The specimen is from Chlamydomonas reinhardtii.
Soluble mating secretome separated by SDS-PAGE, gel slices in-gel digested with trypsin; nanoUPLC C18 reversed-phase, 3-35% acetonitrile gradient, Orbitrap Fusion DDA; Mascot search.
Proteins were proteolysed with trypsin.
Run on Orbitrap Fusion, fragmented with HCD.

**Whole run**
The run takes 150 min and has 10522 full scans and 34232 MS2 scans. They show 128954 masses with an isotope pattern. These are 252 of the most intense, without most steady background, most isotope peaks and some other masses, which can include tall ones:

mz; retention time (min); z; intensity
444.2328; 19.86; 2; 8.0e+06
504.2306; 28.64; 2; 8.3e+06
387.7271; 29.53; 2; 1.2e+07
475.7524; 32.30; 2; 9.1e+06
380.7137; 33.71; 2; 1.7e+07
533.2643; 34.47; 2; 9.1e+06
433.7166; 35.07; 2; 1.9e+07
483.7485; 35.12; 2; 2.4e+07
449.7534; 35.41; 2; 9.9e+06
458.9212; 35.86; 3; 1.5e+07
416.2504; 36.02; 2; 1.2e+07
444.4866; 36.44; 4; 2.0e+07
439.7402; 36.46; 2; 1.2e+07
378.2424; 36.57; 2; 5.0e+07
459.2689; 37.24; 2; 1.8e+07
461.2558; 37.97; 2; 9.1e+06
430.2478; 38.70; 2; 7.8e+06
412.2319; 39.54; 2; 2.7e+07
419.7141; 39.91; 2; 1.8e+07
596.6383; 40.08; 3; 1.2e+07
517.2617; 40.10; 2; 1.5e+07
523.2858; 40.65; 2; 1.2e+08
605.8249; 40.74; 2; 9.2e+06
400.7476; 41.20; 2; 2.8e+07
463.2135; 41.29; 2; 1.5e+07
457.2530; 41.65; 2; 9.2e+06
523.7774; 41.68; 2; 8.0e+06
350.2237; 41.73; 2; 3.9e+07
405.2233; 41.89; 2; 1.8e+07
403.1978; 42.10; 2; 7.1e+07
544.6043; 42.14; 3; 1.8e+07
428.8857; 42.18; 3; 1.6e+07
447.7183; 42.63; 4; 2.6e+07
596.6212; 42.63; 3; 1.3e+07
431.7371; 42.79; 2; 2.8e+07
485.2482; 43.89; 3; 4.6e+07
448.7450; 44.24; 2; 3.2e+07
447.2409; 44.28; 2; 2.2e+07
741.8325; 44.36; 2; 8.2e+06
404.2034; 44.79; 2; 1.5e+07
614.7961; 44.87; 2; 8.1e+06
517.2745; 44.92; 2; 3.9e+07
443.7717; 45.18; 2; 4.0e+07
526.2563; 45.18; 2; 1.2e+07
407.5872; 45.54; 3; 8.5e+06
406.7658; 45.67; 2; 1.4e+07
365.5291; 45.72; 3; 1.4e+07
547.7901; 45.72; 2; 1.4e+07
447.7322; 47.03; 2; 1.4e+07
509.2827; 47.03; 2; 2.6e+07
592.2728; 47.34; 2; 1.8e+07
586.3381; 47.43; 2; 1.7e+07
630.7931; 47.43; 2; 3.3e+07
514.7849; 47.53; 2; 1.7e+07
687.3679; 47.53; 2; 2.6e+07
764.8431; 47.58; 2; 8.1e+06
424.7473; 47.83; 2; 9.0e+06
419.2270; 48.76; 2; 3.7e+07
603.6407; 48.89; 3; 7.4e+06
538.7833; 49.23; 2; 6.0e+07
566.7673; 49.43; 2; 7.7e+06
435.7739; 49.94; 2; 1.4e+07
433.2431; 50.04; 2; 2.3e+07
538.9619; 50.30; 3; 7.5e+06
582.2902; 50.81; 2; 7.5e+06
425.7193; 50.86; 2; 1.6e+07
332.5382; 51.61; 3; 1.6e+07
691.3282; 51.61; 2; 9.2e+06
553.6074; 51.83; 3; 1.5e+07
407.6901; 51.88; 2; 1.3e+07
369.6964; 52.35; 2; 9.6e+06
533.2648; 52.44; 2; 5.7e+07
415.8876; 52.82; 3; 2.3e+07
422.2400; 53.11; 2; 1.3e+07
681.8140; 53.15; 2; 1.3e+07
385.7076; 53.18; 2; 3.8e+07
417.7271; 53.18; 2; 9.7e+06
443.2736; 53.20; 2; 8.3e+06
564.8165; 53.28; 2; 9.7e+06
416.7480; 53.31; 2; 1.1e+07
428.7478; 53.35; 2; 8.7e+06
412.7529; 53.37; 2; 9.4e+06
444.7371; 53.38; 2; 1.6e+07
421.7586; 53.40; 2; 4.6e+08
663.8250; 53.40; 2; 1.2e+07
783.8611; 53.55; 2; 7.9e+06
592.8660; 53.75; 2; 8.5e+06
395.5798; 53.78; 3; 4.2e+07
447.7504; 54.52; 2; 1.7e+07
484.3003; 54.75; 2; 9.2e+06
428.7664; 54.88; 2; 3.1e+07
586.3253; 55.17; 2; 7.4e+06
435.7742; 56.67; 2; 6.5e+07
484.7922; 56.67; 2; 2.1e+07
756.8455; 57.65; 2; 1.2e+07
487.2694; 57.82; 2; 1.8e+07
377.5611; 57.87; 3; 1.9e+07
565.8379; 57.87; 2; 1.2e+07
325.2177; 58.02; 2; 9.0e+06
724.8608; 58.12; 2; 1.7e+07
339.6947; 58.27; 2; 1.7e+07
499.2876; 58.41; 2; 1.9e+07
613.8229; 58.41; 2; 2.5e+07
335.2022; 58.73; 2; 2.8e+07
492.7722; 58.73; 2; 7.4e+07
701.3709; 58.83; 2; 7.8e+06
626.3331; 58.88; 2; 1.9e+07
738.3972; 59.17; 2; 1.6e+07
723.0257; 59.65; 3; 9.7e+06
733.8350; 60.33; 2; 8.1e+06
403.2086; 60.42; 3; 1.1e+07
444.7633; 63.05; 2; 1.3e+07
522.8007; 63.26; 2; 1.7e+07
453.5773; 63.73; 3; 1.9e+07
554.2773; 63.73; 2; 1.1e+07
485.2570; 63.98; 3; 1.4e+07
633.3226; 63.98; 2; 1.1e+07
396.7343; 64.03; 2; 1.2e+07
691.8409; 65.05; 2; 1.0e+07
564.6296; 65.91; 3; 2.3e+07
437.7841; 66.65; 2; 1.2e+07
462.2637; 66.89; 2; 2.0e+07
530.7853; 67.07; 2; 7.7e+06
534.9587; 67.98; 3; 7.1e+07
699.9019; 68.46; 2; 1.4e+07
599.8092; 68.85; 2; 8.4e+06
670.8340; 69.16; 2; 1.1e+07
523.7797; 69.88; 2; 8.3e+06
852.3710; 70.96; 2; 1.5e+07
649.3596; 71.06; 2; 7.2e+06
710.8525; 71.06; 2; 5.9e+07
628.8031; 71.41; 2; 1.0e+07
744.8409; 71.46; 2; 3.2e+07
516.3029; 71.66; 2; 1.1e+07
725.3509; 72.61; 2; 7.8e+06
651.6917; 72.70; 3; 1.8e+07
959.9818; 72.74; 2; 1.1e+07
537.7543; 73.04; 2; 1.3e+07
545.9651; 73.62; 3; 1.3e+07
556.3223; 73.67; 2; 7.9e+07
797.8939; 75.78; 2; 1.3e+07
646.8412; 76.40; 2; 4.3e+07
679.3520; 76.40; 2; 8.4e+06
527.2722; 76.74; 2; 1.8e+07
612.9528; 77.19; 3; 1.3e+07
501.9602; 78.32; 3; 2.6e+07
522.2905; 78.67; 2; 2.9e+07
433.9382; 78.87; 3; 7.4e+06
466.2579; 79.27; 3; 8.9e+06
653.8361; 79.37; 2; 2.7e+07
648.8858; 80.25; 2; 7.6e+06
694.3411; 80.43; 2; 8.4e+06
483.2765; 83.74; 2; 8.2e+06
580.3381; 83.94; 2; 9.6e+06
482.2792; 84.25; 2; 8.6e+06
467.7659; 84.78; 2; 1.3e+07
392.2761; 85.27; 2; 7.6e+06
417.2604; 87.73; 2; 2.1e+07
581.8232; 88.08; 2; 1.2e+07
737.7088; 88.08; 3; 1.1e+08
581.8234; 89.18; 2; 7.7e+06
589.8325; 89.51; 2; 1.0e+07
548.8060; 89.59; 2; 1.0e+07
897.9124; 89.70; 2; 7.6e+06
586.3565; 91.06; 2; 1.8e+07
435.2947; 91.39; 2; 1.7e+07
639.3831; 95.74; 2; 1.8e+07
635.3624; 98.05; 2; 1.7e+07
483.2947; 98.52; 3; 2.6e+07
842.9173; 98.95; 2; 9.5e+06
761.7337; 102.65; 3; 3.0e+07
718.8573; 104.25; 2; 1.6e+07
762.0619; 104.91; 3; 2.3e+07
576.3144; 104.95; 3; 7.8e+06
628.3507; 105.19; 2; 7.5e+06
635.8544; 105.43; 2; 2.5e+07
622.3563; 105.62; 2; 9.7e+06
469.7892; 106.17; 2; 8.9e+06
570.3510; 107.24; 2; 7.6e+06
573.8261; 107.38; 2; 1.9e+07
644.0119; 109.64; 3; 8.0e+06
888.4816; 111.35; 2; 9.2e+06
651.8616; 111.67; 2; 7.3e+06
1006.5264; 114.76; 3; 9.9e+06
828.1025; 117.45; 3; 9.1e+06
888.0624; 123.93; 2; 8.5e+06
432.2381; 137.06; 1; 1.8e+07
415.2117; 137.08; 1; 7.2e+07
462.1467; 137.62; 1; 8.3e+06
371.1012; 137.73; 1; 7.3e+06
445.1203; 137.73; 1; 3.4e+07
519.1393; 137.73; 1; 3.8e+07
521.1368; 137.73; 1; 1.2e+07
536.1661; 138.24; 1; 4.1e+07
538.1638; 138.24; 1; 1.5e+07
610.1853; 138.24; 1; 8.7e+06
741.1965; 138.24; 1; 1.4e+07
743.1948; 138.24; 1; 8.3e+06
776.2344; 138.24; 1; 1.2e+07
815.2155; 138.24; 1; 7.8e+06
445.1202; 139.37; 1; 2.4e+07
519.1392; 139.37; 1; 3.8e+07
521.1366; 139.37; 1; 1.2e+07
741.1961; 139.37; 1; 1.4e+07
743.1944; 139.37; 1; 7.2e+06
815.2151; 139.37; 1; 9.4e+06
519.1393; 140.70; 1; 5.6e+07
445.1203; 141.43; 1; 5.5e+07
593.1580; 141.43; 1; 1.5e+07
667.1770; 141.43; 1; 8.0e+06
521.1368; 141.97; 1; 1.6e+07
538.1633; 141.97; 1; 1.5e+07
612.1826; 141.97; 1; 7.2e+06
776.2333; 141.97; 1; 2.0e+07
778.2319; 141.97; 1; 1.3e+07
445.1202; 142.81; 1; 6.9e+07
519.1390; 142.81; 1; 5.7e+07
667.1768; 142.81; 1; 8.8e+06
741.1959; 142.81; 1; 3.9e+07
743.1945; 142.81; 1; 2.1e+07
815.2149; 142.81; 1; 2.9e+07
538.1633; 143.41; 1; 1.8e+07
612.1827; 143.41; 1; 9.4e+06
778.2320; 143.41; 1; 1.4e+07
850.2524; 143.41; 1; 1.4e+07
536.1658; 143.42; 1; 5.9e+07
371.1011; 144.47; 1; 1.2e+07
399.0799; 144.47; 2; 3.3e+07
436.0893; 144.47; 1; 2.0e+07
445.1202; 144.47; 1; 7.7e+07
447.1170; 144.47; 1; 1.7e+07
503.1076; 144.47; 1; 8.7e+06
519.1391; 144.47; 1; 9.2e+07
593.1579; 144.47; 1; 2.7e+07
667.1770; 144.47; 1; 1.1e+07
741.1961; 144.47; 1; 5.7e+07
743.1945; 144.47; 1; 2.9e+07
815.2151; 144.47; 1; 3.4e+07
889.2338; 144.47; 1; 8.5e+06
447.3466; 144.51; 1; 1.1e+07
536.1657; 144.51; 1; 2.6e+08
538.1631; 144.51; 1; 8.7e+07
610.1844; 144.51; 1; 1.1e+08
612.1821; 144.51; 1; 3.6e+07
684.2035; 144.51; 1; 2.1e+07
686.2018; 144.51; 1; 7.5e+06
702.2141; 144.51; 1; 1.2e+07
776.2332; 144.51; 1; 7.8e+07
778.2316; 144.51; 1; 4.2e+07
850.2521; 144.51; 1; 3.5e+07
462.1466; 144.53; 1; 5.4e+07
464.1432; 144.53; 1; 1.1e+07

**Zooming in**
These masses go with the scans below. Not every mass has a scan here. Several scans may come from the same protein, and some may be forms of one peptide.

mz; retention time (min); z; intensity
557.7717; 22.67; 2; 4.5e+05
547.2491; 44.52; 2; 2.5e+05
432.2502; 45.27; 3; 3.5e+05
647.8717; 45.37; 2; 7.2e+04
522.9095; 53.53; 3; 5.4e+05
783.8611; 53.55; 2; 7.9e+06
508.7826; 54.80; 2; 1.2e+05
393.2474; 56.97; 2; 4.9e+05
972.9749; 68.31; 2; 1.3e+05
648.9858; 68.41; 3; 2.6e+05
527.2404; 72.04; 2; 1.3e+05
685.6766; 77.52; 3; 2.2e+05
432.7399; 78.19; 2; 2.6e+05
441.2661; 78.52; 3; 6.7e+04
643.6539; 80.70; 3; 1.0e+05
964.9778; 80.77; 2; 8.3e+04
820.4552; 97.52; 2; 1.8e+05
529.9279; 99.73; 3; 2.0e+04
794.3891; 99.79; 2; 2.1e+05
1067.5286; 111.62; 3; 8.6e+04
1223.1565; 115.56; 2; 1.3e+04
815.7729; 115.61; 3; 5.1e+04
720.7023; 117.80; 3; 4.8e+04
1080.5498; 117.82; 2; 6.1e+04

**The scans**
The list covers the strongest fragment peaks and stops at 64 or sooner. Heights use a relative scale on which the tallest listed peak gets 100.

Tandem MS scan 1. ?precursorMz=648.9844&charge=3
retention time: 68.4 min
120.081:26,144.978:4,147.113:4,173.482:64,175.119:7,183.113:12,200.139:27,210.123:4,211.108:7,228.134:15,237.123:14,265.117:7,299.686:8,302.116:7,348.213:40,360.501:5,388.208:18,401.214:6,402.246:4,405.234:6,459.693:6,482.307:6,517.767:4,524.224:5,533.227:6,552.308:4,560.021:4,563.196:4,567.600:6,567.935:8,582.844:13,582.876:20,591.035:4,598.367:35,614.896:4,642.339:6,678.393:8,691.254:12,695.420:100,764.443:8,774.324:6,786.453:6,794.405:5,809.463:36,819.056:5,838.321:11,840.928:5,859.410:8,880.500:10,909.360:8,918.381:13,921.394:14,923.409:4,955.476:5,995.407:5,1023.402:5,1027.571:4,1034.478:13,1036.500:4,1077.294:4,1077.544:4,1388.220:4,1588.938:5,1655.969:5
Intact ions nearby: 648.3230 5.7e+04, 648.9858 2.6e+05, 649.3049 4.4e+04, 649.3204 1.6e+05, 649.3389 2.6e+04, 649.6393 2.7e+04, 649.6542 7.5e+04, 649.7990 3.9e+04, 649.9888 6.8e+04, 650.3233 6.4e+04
Fragment ions:
y1 +R	175.12
y3 +QV	402.25
y5 +PV	598.37
y5++	299.69
y6 +P	695.42
y6++	348.21
y7 +N	809.46
y7++	405.23
y8 +A	880.50
y9 +F	1027.57
y15++	859.41
b2 +QV	228.13
b8	918.38
y6-NH3	678.39
b2-H2O	210.12
b2-NH3	211.11
a2	200.14
internal PGM[Oxidation]	302.12
internal PGM[Oxidation]TC[Carbamidomethyl]	563.20
internal PGM[Oxidation]TC[Carbamidomethyl]Q	691.25
imm F	120.08
Hits:
- QVPGM[Oxidation]TC[Carbamidomethyl]QFANPPVQVR [very high, 99%]
Source protein: threonine synthase (CHLRE_10g451900v5, A8HZZ1)

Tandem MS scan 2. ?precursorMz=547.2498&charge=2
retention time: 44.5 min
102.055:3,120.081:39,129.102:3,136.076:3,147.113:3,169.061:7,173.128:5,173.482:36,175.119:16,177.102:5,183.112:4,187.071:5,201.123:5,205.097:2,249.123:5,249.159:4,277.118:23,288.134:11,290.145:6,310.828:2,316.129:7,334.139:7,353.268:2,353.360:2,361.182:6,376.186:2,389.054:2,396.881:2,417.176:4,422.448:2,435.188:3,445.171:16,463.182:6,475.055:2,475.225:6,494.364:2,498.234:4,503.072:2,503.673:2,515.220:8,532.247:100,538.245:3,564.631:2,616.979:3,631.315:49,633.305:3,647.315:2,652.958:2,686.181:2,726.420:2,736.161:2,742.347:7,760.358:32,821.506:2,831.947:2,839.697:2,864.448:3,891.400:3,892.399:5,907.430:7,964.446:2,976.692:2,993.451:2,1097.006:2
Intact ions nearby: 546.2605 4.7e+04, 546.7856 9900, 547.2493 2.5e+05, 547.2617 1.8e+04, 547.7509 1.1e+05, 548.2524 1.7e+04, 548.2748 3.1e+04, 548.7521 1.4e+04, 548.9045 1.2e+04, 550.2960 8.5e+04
Fragment ions:
y1 +R	175.12
y2 +D	290.15
y3 +A	361.18
y4 +N	475.23
y5 +G	532.25
y6 +V	631.32
y7 +E	760.36
y8 +F	907.43
y9 +G	964.45
b2 +EG	187.07
b3 +F	334.14
b4 +E	463.18
y5-NH3	515.22
y7-H2O	742.35
b2-H2O	169.06
b3-H2O	316.13
b4-H2O	445.17
a1	102.06
a4	435.19
prec-H2O++	538.25
internal GF-CO	177.10
internal GF	205.10
internal FE-CO	249.12
internal FE	277.12
internal FEV	376.19
imm F	120.08
Hits:
- EGFEVGNADR [very high, 99%]
Source protein: 2-oxoadipate dioxygenase/decarboxylase (CHLRE_07g342800v5, A0A2K3DKL5)

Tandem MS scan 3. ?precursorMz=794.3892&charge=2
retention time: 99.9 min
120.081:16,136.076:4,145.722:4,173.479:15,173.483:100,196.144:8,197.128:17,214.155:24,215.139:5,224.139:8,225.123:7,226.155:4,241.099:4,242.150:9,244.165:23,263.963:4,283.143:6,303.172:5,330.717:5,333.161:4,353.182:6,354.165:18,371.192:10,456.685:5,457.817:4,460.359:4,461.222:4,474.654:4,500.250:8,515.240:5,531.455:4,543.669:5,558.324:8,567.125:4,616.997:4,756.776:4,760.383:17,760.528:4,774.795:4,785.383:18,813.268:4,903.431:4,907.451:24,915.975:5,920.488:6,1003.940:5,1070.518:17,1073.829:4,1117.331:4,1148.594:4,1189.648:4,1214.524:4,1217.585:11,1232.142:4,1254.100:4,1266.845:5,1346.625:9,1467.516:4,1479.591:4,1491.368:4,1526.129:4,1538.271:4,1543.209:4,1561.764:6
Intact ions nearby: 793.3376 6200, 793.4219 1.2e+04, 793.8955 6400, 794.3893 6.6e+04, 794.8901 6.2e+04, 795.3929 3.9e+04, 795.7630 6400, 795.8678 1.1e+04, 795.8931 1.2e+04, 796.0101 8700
Fragment ions:
y2 +PK	244.17
y5 +SNL	558.32
y7 +SD	760.38
y8 +F	907.45
y9 +Y	1070.52
y10 +F	1217.59
y11 +E	1346.63
b2 +QI	242.15
b3 +E	371.19
y2-H2O	226.16
b2-H2O	224.14
b2-NH3	225.12
b3-H2O	353.18
b3-NH3	354.17
b4-H2O	500.25
a2	214.16
prec-H2O++	785.38
imm F	120.08
imm Y	136.08
Hits:
- QIEFYFSDSNLPK [very high, 99%]
Source protein: Lupus La protein (CHLRE_17g724200v5, A0A2K3CQH8)

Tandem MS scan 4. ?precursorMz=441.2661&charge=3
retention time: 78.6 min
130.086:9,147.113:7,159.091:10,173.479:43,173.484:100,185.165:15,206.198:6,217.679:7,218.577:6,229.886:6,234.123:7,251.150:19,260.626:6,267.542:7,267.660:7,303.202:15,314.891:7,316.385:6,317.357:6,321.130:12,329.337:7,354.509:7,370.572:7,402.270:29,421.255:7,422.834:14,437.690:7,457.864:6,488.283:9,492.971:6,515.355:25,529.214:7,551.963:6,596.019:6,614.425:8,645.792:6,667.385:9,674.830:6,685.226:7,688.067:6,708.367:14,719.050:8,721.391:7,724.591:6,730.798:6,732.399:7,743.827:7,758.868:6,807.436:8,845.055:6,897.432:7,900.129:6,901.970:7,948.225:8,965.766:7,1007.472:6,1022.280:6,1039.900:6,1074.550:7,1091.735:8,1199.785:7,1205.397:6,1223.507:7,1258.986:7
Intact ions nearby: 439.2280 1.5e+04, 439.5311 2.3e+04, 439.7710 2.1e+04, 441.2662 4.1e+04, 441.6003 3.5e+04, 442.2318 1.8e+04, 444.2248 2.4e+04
Fragment ions:
y1 +K	147.11
y3 +GV	303.20
y4 +V	402.27
y5 +I	515.36
y6 +V	614.43
b2 +LH	251.15
b4 +IG	421.26
b7 +ATD	708.37
b8 +V	807.44
y1-NH3	130.09
Hits:
- LHIGATDVIVGVK [very high, 99%]
Source protein: Ribosomal RNA-processing protein 42 (CHLRE_03g188200v5, A0A2K3DY78)

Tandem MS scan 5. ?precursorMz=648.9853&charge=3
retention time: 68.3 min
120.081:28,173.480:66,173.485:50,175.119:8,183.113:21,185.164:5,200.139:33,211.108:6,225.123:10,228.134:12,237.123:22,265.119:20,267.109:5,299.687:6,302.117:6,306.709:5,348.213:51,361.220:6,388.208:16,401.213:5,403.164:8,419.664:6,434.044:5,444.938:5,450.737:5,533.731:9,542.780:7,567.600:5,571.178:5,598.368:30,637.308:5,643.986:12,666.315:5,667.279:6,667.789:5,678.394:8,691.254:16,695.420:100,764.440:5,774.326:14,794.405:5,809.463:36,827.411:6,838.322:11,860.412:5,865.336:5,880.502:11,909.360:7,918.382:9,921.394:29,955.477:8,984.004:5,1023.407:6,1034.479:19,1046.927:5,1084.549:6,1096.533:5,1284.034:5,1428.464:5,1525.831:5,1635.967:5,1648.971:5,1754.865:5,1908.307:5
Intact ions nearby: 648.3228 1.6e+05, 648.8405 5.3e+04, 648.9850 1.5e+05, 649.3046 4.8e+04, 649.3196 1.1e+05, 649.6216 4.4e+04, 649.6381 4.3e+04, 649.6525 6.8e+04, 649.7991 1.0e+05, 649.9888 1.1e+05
Same precursor as scan 1 and at about the same time. The peaks in common include that scan's b8, y1, y5, y5++, y6, y6++, y7 and y8.
Fragment ions:
y1 +R	175.12
y5	598.37
y5++	299.69
y6 +P	695.42
y6++	348.21
y7 +N	809.46
y8 +A	880.50
b2 +QV	228.13
b8	918.38
y6-NH3	678.39
b2-NH3	211.11
a2	200.14
internal PGM[Oxidation]	302.12
internal PGM[Oxidation]T	403.16
internal PGM[Oxidation]TC[Carbamidomethyl]Q	691.25
imm F	120.08
Hits:
- QVPGM[Oxidation]TC[Carbamidomethyl]QFANPPVQVR [high, 90%]
Source protein: threonine synthase (CHLRE_10g451900v5, A8HZZ1)

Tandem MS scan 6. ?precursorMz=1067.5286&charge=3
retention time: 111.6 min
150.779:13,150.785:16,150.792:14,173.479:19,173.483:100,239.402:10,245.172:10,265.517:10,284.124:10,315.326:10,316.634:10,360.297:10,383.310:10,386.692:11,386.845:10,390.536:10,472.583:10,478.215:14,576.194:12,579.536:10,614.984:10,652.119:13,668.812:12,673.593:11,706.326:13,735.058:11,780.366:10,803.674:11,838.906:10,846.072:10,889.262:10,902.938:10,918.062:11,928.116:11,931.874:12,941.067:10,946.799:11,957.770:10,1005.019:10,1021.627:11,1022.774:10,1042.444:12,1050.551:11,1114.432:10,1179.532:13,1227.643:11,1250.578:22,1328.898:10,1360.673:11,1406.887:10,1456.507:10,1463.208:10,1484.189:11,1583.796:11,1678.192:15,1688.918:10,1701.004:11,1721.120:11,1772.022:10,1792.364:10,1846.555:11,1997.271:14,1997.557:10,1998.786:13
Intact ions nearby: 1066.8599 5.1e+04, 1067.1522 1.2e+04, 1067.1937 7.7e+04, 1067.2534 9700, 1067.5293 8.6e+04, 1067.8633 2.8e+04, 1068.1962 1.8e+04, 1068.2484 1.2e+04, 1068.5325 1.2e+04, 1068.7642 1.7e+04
Fragment ions:
y4	478.22
y6 +EV	706.33
y11	1179.53
y12 +A	1250.58
Hits:
- SQSPDAVPADKLQQVAEALAGSESLEVDESK as its M+2 isotope [low, 60%]
- something else [low, 40%]
Source protein: Lupus La protein (CHLRE_17g724200v5, A0A2K3CQH8), if the peptide is right

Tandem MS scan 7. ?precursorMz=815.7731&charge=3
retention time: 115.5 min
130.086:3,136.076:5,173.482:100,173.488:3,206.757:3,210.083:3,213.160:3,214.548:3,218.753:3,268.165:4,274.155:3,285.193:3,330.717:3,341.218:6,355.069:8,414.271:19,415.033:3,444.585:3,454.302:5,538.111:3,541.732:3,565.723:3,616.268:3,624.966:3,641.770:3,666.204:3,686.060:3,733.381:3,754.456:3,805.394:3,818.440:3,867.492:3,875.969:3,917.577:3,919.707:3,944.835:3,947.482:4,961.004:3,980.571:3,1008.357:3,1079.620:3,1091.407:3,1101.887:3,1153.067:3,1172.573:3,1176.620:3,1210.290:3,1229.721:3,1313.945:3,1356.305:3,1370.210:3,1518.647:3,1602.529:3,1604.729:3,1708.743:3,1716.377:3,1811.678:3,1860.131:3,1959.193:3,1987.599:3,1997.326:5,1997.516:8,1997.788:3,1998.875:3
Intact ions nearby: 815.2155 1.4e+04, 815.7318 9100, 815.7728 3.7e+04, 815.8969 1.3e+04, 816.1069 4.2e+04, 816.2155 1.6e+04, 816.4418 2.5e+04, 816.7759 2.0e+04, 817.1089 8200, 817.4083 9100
Fragment ions:
y4	414.27
y7 +QFE	818.44
y8 +E	947.48
b2 +VL	213.16
b3 +Q	341.22
b4 +L	454.30
b10	980.57
y1-NH3	130.09
imm Y	136.08
Hits:
- VLQLLGEGLGLYNGAEQFEPAVK [high, 90%]
Source protein: Plastid lipid-associated protein/fibrillin conserved domain-containing protein (CHLRE_16g674800v5, A0A2K3CVH1)

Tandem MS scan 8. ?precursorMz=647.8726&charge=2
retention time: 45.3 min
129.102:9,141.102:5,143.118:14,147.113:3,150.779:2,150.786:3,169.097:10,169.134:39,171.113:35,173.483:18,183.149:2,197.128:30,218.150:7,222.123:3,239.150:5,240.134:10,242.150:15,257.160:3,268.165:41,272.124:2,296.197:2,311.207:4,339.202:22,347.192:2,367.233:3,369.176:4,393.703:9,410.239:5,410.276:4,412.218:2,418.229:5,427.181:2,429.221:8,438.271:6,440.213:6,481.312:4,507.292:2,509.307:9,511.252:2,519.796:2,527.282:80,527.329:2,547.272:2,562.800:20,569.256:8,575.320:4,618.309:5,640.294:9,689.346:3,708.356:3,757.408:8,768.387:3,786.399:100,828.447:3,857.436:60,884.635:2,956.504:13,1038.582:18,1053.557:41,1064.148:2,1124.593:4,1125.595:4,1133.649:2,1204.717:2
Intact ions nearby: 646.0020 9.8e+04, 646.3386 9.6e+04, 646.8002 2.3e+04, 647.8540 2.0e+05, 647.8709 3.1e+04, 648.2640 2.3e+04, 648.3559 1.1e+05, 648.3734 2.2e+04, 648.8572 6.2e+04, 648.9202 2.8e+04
Fragment ions:
y1 +K	147.11
y2 +A	218.15
y7	757.41
y8 +A	828.45
y10 +PL	1038.58
y10++	519.80
b2 +KQ	257.16
y1-H2O	129.10
b2-H2O	239.15
b2-NH3	240.13
Hits:
- KQPLAPEAEIAK [high, 90%]
Source protein: Lupus La protein (CHLRE_17g724200v5, A0A2K3CQH8)

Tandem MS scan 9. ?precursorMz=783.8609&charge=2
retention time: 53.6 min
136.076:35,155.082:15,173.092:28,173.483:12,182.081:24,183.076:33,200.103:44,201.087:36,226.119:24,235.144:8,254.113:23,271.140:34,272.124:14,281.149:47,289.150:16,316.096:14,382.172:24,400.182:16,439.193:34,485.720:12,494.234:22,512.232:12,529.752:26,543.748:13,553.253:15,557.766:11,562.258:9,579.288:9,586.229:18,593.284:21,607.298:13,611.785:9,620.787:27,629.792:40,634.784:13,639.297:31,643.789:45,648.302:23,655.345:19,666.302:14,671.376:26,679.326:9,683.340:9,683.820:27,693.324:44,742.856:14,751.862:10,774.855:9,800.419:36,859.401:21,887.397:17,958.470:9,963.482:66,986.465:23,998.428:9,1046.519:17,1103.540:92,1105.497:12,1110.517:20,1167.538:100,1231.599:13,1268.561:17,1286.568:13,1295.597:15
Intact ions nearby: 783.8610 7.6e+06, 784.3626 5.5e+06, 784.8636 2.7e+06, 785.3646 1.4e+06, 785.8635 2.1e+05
Fragment ions:
y4	607.30
y10	1295.60
y10++	648.30
y11++ +A	683.82
b2 +EA	201.09
b3 +A	272.12
y10-CH4SO	1231.60
y10-H2O++	639.30
b2-H2O	183.08
b3-H2O	254.11
a2	173.09
prec-CH4SO++	751.86
prec-H2O++	774.86
Hits:
- EAAERQM[Oxidation]AGM[Oxidation]RER [high, 90%]
Source protein: Uncharacterized protein (CHLRE_02g145850v5, A8J0X0)

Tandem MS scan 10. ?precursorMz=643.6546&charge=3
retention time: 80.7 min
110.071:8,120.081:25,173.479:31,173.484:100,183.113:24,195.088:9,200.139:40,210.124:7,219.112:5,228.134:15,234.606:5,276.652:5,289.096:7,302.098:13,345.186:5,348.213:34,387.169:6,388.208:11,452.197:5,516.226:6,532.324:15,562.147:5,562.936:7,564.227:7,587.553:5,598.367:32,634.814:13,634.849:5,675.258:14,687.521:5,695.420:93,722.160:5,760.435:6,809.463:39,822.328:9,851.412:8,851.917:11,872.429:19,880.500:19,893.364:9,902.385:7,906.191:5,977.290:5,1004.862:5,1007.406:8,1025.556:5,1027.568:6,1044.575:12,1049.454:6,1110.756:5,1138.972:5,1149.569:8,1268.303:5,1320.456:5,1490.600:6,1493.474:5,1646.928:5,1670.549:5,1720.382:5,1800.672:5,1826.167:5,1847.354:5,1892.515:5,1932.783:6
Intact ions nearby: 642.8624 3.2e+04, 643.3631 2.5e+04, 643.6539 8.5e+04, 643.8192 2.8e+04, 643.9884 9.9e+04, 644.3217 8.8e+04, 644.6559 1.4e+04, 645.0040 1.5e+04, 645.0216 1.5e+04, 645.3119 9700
Relative to scan 1, the neutral mass is about 15.99 Da lighter. The peaks in common include that scan's b2, y5, y6, y6++, y7, y8 and y9. Shifted by that mass, divided by the ion's charge: scan 1's b8 to 902.39, y15++ to 851.41.
Fragment ions:
y5	598.37
y6 +P	695.42
y6++	348.21
y7 +N	809.46
y8 +A	880.50
y9 +F	1027.57
y15++	851.41
b2 +QV	228.13
b8	902.39
b9 +F	1049.45
b2-H2O	210.12
a2	200.14
internal FA	219.11
internal C[Carbamidomethyl]Q	289.10
internal PGMT	387.17
internal PGMTC[Carbamidomethyl]Q	675.26
imm F	120.08
y15++ isotope	851.92
Hits:
- QVPGMTC[Carbamidomethyl]QFANPPVQVR [high, 90%]
Source protein: threonine synthase (CHLRE_10g451900v5, A8HZZ1)

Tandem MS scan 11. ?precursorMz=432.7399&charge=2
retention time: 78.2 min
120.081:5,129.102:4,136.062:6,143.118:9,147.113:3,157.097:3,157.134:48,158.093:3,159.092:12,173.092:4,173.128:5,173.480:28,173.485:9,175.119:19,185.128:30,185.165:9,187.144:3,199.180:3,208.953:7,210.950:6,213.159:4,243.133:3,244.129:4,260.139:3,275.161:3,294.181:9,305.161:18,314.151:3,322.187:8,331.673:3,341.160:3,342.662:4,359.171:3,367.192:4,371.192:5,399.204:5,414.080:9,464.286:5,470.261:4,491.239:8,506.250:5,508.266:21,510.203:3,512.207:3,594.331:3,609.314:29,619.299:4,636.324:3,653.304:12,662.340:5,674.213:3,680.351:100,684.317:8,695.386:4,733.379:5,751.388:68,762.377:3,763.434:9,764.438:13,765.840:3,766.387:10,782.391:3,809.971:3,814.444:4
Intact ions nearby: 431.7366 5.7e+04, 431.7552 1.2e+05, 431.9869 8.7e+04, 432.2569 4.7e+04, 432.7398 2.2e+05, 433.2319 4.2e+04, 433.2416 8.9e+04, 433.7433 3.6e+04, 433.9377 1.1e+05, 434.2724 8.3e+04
Fragment ions:
y1 +R	175.12
y2 +F	322.19
y3 +W	508.27
y4 +T	609.31
y4++	305.16
y5 +A	680.35
y6 +A	751.39
b2 +LA	185.13
y1-NH3	158.09
y3-NH3	491.24
y5-H2O	662.34
y5-H2O++	331.67
y6-H2O	733.38
y6-H2O++	367.19
a2	157.13
internal AT	173.09
internal AAT	244.13
internal ATW-H2O	341.16
internal ATW	359.17
imm F	120.08
imm W	159.09
Hits:
- LAATWFR [very high, 99%]
Source protein: 2-oxoadipate dioxygenase/decarboxylase (CHLRE_07g342800v5, A0A2K3DKL5)

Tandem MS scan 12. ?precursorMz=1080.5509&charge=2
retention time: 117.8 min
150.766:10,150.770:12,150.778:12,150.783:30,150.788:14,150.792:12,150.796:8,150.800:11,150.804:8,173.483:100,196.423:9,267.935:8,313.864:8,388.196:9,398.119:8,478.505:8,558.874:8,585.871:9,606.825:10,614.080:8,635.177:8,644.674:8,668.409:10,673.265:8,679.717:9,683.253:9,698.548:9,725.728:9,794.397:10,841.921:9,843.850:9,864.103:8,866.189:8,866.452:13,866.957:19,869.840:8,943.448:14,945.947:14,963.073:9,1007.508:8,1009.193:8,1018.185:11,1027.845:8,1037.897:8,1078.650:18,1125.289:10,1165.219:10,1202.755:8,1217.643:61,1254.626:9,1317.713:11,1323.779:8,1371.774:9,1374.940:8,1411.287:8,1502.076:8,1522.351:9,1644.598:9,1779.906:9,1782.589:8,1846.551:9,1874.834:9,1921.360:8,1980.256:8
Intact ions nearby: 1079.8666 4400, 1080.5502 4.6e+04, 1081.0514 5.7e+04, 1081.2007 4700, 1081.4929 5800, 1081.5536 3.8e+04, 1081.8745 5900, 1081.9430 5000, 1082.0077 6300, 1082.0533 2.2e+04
Fragment ions:
y6	794.40
y8 +NV	1007.51
y10 +PL	1217.64
y15++	866.45
b9	943.45
y15++ isotope	866.96
Hits:
- IAEDPNGFVPLNVIC[Carbamidomethyl]AFQR [low, 60%]
- something else [low, 40%]
Source protein: Lupus La protein (CHLRE_17g724200v5, A0A2K3CQH8), if the peptide is right

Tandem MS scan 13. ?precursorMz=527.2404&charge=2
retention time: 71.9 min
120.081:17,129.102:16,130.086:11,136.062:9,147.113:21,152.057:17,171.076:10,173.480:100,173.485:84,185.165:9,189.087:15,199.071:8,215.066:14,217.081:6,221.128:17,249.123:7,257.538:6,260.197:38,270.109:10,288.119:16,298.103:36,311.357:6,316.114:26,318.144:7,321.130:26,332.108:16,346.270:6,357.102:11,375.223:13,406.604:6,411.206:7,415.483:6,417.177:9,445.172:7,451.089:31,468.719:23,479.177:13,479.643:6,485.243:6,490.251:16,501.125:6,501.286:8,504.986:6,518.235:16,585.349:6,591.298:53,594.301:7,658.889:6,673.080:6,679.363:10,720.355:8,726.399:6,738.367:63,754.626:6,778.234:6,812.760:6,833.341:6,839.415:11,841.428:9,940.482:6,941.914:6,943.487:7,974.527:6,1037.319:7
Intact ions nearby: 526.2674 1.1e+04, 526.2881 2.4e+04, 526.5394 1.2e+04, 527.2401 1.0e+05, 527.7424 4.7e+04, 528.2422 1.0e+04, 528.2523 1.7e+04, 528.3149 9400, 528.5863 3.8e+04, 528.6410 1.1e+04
Fragment ions:
y1 +K	147.11
y2 +L	260.20
y3 +D	375.22
y4 +D	490.25
y5 +T	591.30
y6 +F	738.37
y7 +T	839.42
b2 +[Acetyl]-GD	215.07
b3 +T	316.11
y1-H2O	129.10
y1-NH3	130.09
y6-H2O	720.36
y7-H2O++	411.21
y8-H2O++	468.72
b3-H2O	298.10
b4-H2O	445.17
a3	288.12
prec-H2O++	518.24
internal DT-CO	189.09
internal DT-H2O	199.07
internal DT	217.08
internal TF-CO	221.13
internal TF	249.12
internal TDD	332.11
internal FTDD	479.18
imm F	120.08
Hits:
- [Acetyl]-GDTFTDDLK [very high, 99%]
Source protein: Lupus La protein (CHLRE_17g724200v5, A0A2K3CQH8)

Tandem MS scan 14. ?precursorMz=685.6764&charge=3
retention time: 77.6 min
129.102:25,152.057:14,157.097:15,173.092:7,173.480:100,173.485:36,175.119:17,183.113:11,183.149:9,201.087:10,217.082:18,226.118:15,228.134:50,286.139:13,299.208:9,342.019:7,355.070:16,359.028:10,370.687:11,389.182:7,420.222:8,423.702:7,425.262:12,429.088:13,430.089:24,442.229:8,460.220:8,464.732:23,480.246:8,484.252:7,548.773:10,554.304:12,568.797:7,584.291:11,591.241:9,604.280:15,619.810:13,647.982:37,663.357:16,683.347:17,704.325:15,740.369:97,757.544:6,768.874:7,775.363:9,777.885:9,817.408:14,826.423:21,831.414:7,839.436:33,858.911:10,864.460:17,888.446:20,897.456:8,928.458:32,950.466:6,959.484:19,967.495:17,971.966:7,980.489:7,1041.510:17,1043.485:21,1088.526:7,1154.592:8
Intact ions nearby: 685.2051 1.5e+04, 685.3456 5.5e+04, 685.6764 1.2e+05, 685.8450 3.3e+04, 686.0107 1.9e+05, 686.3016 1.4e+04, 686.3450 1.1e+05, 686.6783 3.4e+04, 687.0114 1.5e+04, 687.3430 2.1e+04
Fragment ions:
y1 +R	175.12
y3 +HL	425.26
y4 +E	554.30
y5 +E	683.35
y6 +G	740.37
y6++	370.69
y7 +V	839.44
y7++	420.22
y8 +Q	967.50
y8++	484.25
y9++ +E	548.77
y10++ +A	584.29
y11++ +A	619.81
y15++	858.91
y17+++ +PQ	647.98
b6	704.33
b7 +L	817.41
b8 +A	888.45
b9 +A	959.48
b10 +E	1088.53
y8-NH3	950.47
y14-NH3++	768.87
a2	183.15
internal VGE	286.14
internal PQY	389.18
internal PQYSD	591.24
Hits:
- LPQYSDLAAEQVGEEHLR [very high, 99%]
Source protein: 2-oxoadipate dioxygenase/decarboxylase (CHLRE_07g342800v5, A0A2K3DKL5)

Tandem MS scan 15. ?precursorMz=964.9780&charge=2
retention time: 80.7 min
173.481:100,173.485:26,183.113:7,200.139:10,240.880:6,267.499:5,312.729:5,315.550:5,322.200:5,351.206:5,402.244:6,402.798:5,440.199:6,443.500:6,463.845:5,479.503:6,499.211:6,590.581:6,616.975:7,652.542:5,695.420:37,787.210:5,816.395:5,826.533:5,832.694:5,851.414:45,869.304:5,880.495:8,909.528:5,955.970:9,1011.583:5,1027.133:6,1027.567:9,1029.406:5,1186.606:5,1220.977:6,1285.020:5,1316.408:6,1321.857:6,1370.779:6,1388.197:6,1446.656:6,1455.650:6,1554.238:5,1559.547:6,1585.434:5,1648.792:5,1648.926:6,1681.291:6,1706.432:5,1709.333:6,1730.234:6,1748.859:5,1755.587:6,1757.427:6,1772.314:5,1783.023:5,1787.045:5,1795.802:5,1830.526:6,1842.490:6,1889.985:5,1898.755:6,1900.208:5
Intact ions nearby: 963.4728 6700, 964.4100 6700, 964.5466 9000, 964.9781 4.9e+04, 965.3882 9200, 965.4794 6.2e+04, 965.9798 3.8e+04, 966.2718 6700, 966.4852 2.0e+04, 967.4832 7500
The same neutral mass as scan 10, in a different charge state and at about the same time. Recurring here: that scan's y6, y8, y9 and y15++.
Fragment ions:
y3 +QVR	402.24
y6 +PPV	695.42
y8 +AN	880.50
y9 +F	1027.57
y15++	851.41
a2	200.14
prec-H2O++	955.97
Hits:
- QVPGMTC[Carbamidomethyl]QFANPPVQVR [high, 90%]
Source protein: threonine synthase (CHLRE_10g451900v5, A8HZZ1)

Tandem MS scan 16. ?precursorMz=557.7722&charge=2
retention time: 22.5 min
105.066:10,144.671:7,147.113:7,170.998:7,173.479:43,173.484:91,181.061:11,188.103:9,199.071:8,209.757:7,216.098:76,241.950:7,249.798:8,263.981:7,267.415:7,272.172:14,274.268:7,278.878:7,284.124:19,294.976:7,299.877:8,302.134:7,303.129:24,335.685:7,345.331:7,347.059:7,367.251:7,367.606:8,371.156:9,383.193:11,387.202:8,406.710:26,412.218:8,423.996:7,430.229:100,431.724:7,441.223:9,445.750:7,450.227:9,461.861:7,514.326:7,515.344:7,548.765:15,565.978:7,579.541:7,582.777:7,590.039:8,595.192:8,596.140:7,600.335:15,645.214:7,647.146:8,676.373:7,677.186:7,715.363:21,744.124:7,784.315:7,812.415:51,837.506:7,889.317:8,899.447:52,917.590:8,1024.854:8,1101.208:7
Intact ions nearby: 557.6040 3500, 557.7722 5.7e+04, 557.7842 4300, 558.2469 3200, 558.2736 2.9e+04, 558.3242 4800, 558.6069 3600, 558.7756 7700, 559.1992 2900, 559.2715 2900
Fragment ions:
y1 +K	147.11
y4 +PAD	430.23
y6 +AV	600.34
y7 +D	715.36
y8 +P	812.42
y8++	406.71
y9 +S	899.45
y9++	450.23
b2 +SQ	216.10
b3 +S	303.13
y4-H2O	412.22
y9-H2O++	441.22
b2-NH3	199.07
a2	188.10
prec-H2O++	548.77
internal PDA	284.12
internal SPDA	371.16
internal PDAV	383.19
Hits:
- SQSPDAVPADK [very high, 99%]
Source protein: Lupus La protein (CHLRE_17g724200v5, A0A2K3CQH8)

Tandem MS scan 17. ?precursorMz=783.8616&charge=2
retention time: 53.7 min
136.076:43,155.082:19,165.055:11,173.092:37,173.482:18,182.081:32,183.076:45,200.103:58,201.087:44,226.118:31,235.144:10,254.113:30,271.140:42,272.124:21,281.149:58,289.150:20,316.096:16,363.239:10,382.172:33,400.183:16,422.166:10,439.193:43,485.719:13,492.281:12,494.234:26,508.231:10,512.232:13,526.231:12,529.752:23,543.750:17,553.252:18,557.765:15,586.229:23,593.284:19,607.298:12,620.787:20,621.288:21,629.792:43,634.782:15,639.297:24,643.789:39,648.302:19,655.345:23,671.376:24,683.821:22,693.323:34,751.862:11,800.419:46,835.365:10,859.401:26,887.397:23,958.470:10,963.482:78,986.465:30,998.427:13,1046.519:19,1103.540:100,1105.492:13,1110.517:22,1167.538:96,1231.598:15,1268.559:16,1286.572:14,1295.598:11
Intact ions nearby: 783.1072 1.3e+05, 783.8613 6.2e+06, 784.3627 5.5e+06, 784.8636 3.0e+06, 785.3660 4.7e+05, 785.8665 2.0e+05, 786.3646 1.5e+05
The same precursor as scan 9 and at about the same time. Recurring here: that scan's b2, b3, y4, y10, y10++ and y11++.
Fragment ions:
y4	607.30
y10	1295.60
y10++	648.30
y11++ +A	683.82
b2 +EA	201.09
b3 +A	272.12
y10-CH4SO	1231.60
y10-H2O++	639.30
b2-H2O	183.08
b3-H2O	254.11
a2	173.09
prec-CH4SO++	751.86
Hits:
- EAAERQM[Oxidation]AGM[Oxidation]RER [high, 90%]
Source protein: Uncharacterized protein (CHLRE_02g145850v5, A8J0X0)

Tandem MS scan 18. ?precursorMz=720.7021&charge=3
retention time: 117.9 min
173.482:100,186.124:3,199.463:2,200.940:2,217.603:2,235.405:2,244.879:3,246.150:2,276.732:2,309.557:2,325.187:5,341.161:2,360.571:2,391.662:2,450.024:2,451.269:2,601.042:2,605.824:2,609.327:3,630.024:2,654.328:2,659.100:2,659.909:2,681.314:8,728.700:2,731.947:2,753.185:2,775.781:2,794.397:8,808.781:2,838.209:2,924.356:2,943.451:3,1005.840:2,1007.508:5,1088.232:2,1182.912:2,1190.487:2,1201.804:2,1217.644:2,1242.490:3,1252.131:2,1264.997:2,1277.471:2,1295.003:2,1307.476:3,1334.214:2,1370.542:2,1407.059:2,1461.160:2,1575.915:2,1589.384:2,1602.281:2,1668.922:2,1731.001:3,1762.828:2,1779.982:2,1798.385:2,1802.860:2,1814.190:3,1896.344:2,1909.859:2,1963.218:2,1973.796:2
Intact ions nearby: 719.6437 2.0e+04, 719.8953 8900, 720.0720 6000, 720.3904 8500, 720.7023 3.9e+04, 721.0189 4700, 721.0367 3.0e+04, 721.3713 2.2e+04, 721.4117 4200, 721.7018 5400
Fragment ions:
y5	681.31
y5++	341.16
y6 +I	794.40
y8 +NV	1007.51
y10 +PL	1217.64
y10++	609.33
b9	943.45
Hits:
- IAEDPNGFVPLNVIC[Carbamidomethyl]AFQR [low, 60%]
- something else [low, 40%]
Source protein: Lupus La protein (CHLRE_17g724200v5, A0A2K3CQH8), if the peptide is right

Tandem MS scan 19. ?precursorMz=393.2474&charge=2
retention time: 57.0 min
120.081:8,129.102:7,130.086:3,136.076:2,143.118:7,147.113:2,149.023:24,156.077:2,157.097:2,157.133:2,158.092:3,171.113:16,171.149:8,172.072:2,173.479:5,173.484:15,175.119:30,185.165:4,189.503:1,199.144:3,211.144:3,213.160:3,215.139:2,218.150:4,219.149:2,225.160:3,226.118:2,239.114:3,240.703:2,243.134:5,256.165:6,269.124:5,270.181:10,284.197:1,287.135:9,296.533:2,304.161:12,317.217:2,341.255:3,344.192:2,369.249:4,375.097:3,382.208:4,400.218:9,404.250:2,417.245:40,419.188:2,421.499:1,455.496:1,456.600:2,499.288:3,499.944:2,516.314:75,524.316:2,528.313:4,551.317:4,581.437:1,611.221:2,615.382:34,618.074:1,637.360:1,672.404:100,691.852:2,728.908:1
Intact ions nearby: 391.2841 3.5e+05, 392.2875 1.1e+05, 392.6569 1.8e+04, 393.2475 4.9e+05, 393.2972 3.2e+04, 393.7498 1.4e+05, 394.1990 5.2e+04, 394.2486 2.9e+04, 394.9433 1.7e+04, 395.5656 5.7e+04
Fragment ions:
y1 +R	175.12
y2 +E	304.16
y3 +L	417.25
y4 +V	516.31
y5 +V	615.38
y6 +G	672.40
b2 +LG	171.11
b3 +V	270.18
b4 +V	369.25
y1-NH3	158.09
y2-NH3	287.14
y3-NH3	400.22
y4-NH3	499.29
a2	143.12
a4	341.26
internal GV-CO	129.10
internal GV	157.10
internal VV-CO	171.15
internal VL-CO	185.17
internal VV	199.14
internal VL	213.16
internal LE-CO	215.14
internal LE	243.13
internal GVV	256.17
Hits:
- LGVVLER [very high, 99%]
Source protein: 2-oxoadipate dioxygenase/decarboxylase (CHLRE_07g342800v5, A0A2K3DKL5)

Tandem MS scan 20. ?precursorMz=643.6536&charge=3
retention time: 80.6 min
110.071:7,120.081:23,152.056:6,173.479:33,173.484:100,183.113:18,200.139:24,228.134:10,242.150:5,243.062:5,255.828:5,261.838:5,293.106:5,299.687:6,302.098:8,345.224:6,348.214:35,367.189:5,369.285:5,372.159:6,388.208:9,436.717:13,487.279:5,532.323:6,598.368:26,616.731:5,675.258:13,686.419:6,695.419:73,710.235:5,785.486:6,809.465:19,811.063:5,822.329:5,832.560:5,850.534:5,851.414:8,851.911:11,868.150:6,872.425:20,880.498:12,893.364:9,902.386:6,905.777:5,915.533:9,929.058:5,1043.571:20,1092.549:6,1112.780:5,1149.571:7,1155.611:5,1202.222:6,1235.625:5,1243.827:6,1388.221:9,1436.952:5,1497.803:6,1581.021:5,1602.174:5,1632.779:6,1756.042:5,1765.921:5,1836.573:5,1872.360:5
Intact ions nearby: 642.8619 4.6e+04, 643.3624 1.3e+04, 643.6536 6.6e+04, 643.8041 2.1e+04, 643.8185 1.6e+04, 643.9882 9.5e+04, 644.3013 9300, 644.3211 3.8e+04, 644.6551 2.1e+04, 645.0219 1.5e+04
Same neutral mass as scan 15, in a different charge state and at about the same time. The peaks in common include that scan's y6, y8 and y15++.
Fragment ions:
y5	598.37
y5++	299.69
y6 +P	695.42
y6++	348.21
y7 +N	809.47
y8 +A	880.50
y15++	851.41
b2 +QV	228.13
b8	902.39
a2	200.14
internal PGMTC[Carbamidomethyl]Q	675.26
imm F	120.08
y15++ isotope	851.91
Hits:
- QVPGMTC[Carbamidomethyl]QFANPPVQVR [high, 90%]
Source protein: threonine synthase (CHLRE_10g451900v5, A8HZZ1)

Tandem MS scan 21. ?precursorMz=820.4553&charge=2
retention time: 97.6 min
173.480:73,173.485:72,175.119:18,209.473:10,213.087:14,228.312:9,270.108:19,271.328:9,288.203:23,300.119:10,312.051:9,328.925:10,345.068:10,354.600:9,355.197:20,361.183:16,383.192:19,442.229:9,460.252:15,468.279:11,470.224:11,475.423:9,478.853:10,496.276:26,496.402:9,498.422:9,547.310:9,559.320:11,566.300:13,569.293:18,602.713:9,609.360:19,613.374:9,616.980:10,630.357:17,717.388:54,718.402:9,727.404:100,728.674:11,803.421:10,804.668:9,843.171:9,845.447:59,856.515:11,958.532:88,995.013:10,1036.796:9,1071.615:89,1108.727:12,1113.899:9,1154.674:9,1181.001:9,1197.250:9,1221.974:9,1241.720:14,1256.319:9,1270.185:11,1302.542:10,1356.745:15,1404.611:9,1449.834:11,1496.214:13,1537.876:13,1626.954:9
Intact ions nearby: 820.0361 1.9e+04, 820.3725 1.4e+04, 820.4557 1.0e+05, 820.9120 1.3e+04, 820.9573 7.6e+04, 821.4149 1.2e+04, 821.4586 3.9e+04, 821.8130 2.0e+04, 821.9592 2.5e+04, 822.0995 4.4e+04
Fragment ions:
y1 +R	175.12
y3 +AD	361.18
y4 +V	460.25
y5 +V	559.32
y6 +A	630.36
y7 +S	717.39
y8 +Q	845.45
y9 +L	958.53
y10 +L	1071.62
y12 +GL	1241.72
y13 +D	1356.75
y14++ +P	727.40
b6	569.29
y14-H2O++	718.40
internal PD	213.09
internal PDG	270.11
internal SPD	300.12
internal PDGL	383.19
internal PDGLL	496.28
internal PDGLLL	609.36
Hits:
- VSPDGLLLQSAVVADR [very high, 99%]
Source protein: 2-oxoadipate dioxygenase/decarboxylase (CHLRE_07g342800v5, A0A2K3DKL5)

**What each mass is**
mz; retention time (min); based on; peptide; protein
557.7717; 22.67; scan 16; SQSPDAVPADK; Lupus La protein (A0A2K3CQH8)
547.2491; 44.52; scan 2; EGFEVGNADR; 2-oxoadipate dioxygenase/decarboxylase (A0A2K3DKL5)
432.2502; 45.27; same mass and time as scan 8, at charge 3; KQPLAPEAEIAK; Lupus La protein (A0A2K3CQH8)
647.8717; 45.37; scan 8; KQPLAPEAEIAK; Lupus La protein (A0A2K3CQH8)
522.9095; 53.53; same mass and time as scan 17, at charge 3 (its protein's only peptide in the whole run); EAAERQM[Oxidation]AGM[Oxidation]RER; Uncharacterized protein (A8J0X0) (rests on one peptide)
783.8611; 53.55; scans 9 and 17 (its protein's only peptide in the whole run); EAAERQM[Oxidation]AGM[Oxidation]RER; Uncharacterized protein (A8J0X0) (rests on one peptide)
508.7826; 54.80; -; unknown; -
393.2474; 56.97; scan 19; LGVVLER; 2-oxoadipate dioxygenase/decarboxylase (A0A2K3DKL5)
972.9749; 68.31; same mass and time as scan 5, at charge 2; QVPGM[Oxidation]TC[Carbamidomethyl]QFANPPVQVR; threonine synthase (A8HZZ1)
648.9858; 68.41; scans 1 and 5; QVPGM[Oxidation]TC[Carbamidomethyl]QFANPPVQVR; threonine synthase (A8HZZ1)
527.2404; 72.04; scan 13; [Acetyl]-GDTFTDDLK; Lupus La protein (A0A2K3CQH8)
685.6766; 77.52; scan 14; LPQYSDLAAEQVGEEHLR; 2-oxoadipate dioxygenase/decarboxylase (A0A2K3DKL5)
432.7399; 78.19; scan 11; LAATWFR; 2-oxoadipate dioxygenase/decarboxylase (A0A2K3DKL5)
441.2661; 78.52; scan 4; LHIGATDVIVGVK; Ribosomal RNA-processing protein 42 (A0A2K3DY78)
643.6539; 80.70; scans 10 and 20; QVPGMTC[Carbamidomethyl]QFANPPVQVR; threonine synthase (A8HZZ1)
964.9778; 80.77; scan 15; QVPGMTC[Carbamidomethyl]QFANPPVQVR; threonine synthase (A8HZZ1)
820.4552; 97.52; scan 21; VSPDGLLLQSAVVADR; 2-oxoadipate dioxygenase/decarboxylase (A0A2K3DKL5)
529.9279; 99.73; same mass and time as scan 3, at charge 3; QIEFYFSDSNLPK; Lupus La protein (A0A2K3CQH8)
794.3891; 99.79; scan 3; QIEFYFSDSNLPK; Lupus La protein (A0A2K3CQH8)
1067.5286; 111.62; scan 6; SQSPDAVPADKLQQVAEALAGSESLEVDESK as its M+2 isotope (uncertain); Lupus La protein (A0A2K3CQH8), if the peptide is right
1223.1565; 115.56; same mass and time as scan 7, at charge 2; VLQLLGEGLGLYNGAEQFEPAVK; Plastid lipid-associated protein/fibrillin conserved domain-containing protein (A0A2K3CVH1)
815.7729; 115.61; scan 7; VLQLLGEGLGLYNGAEQFEPAVK; Plastid lipid-associated protein/fibrillin conserved domain-containing protein (A0A2K3CVH1)
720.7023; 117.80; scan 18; IAEDPNGFVPLNVIC[Carbamidomethyl]AFQR (uncertain); Lupus La protein (A0A2K3CQH8), if the peptide is right
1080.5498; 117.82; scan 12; IAEDPNGFVPLNVIC[Carbamidomethyl]AFQR (uncertain); Lupus La protein (A0A2K3CQH8), if the peptide is right

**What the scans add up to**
- Scans 2, 11, 14, 19 and 21: 5 peptides of 2-oxoadipate dioxygenase/decarboxylase (CHLRE_07g342800v5, A0A2K3DKL5). These scans cover residues 84-90, 147-153, 310-325 and 351-378 of its 393 residues.
- Scans 3, 8, 13 and 16: 4 peptides of Lupus La protein (CHLRE_17g724200v5, A0A2K3CQH8). These scans cover residues 2-10, 16-28, 63-73 and 99-110 of its 468 residues. Scans 6, 12 and 18 may belong here too.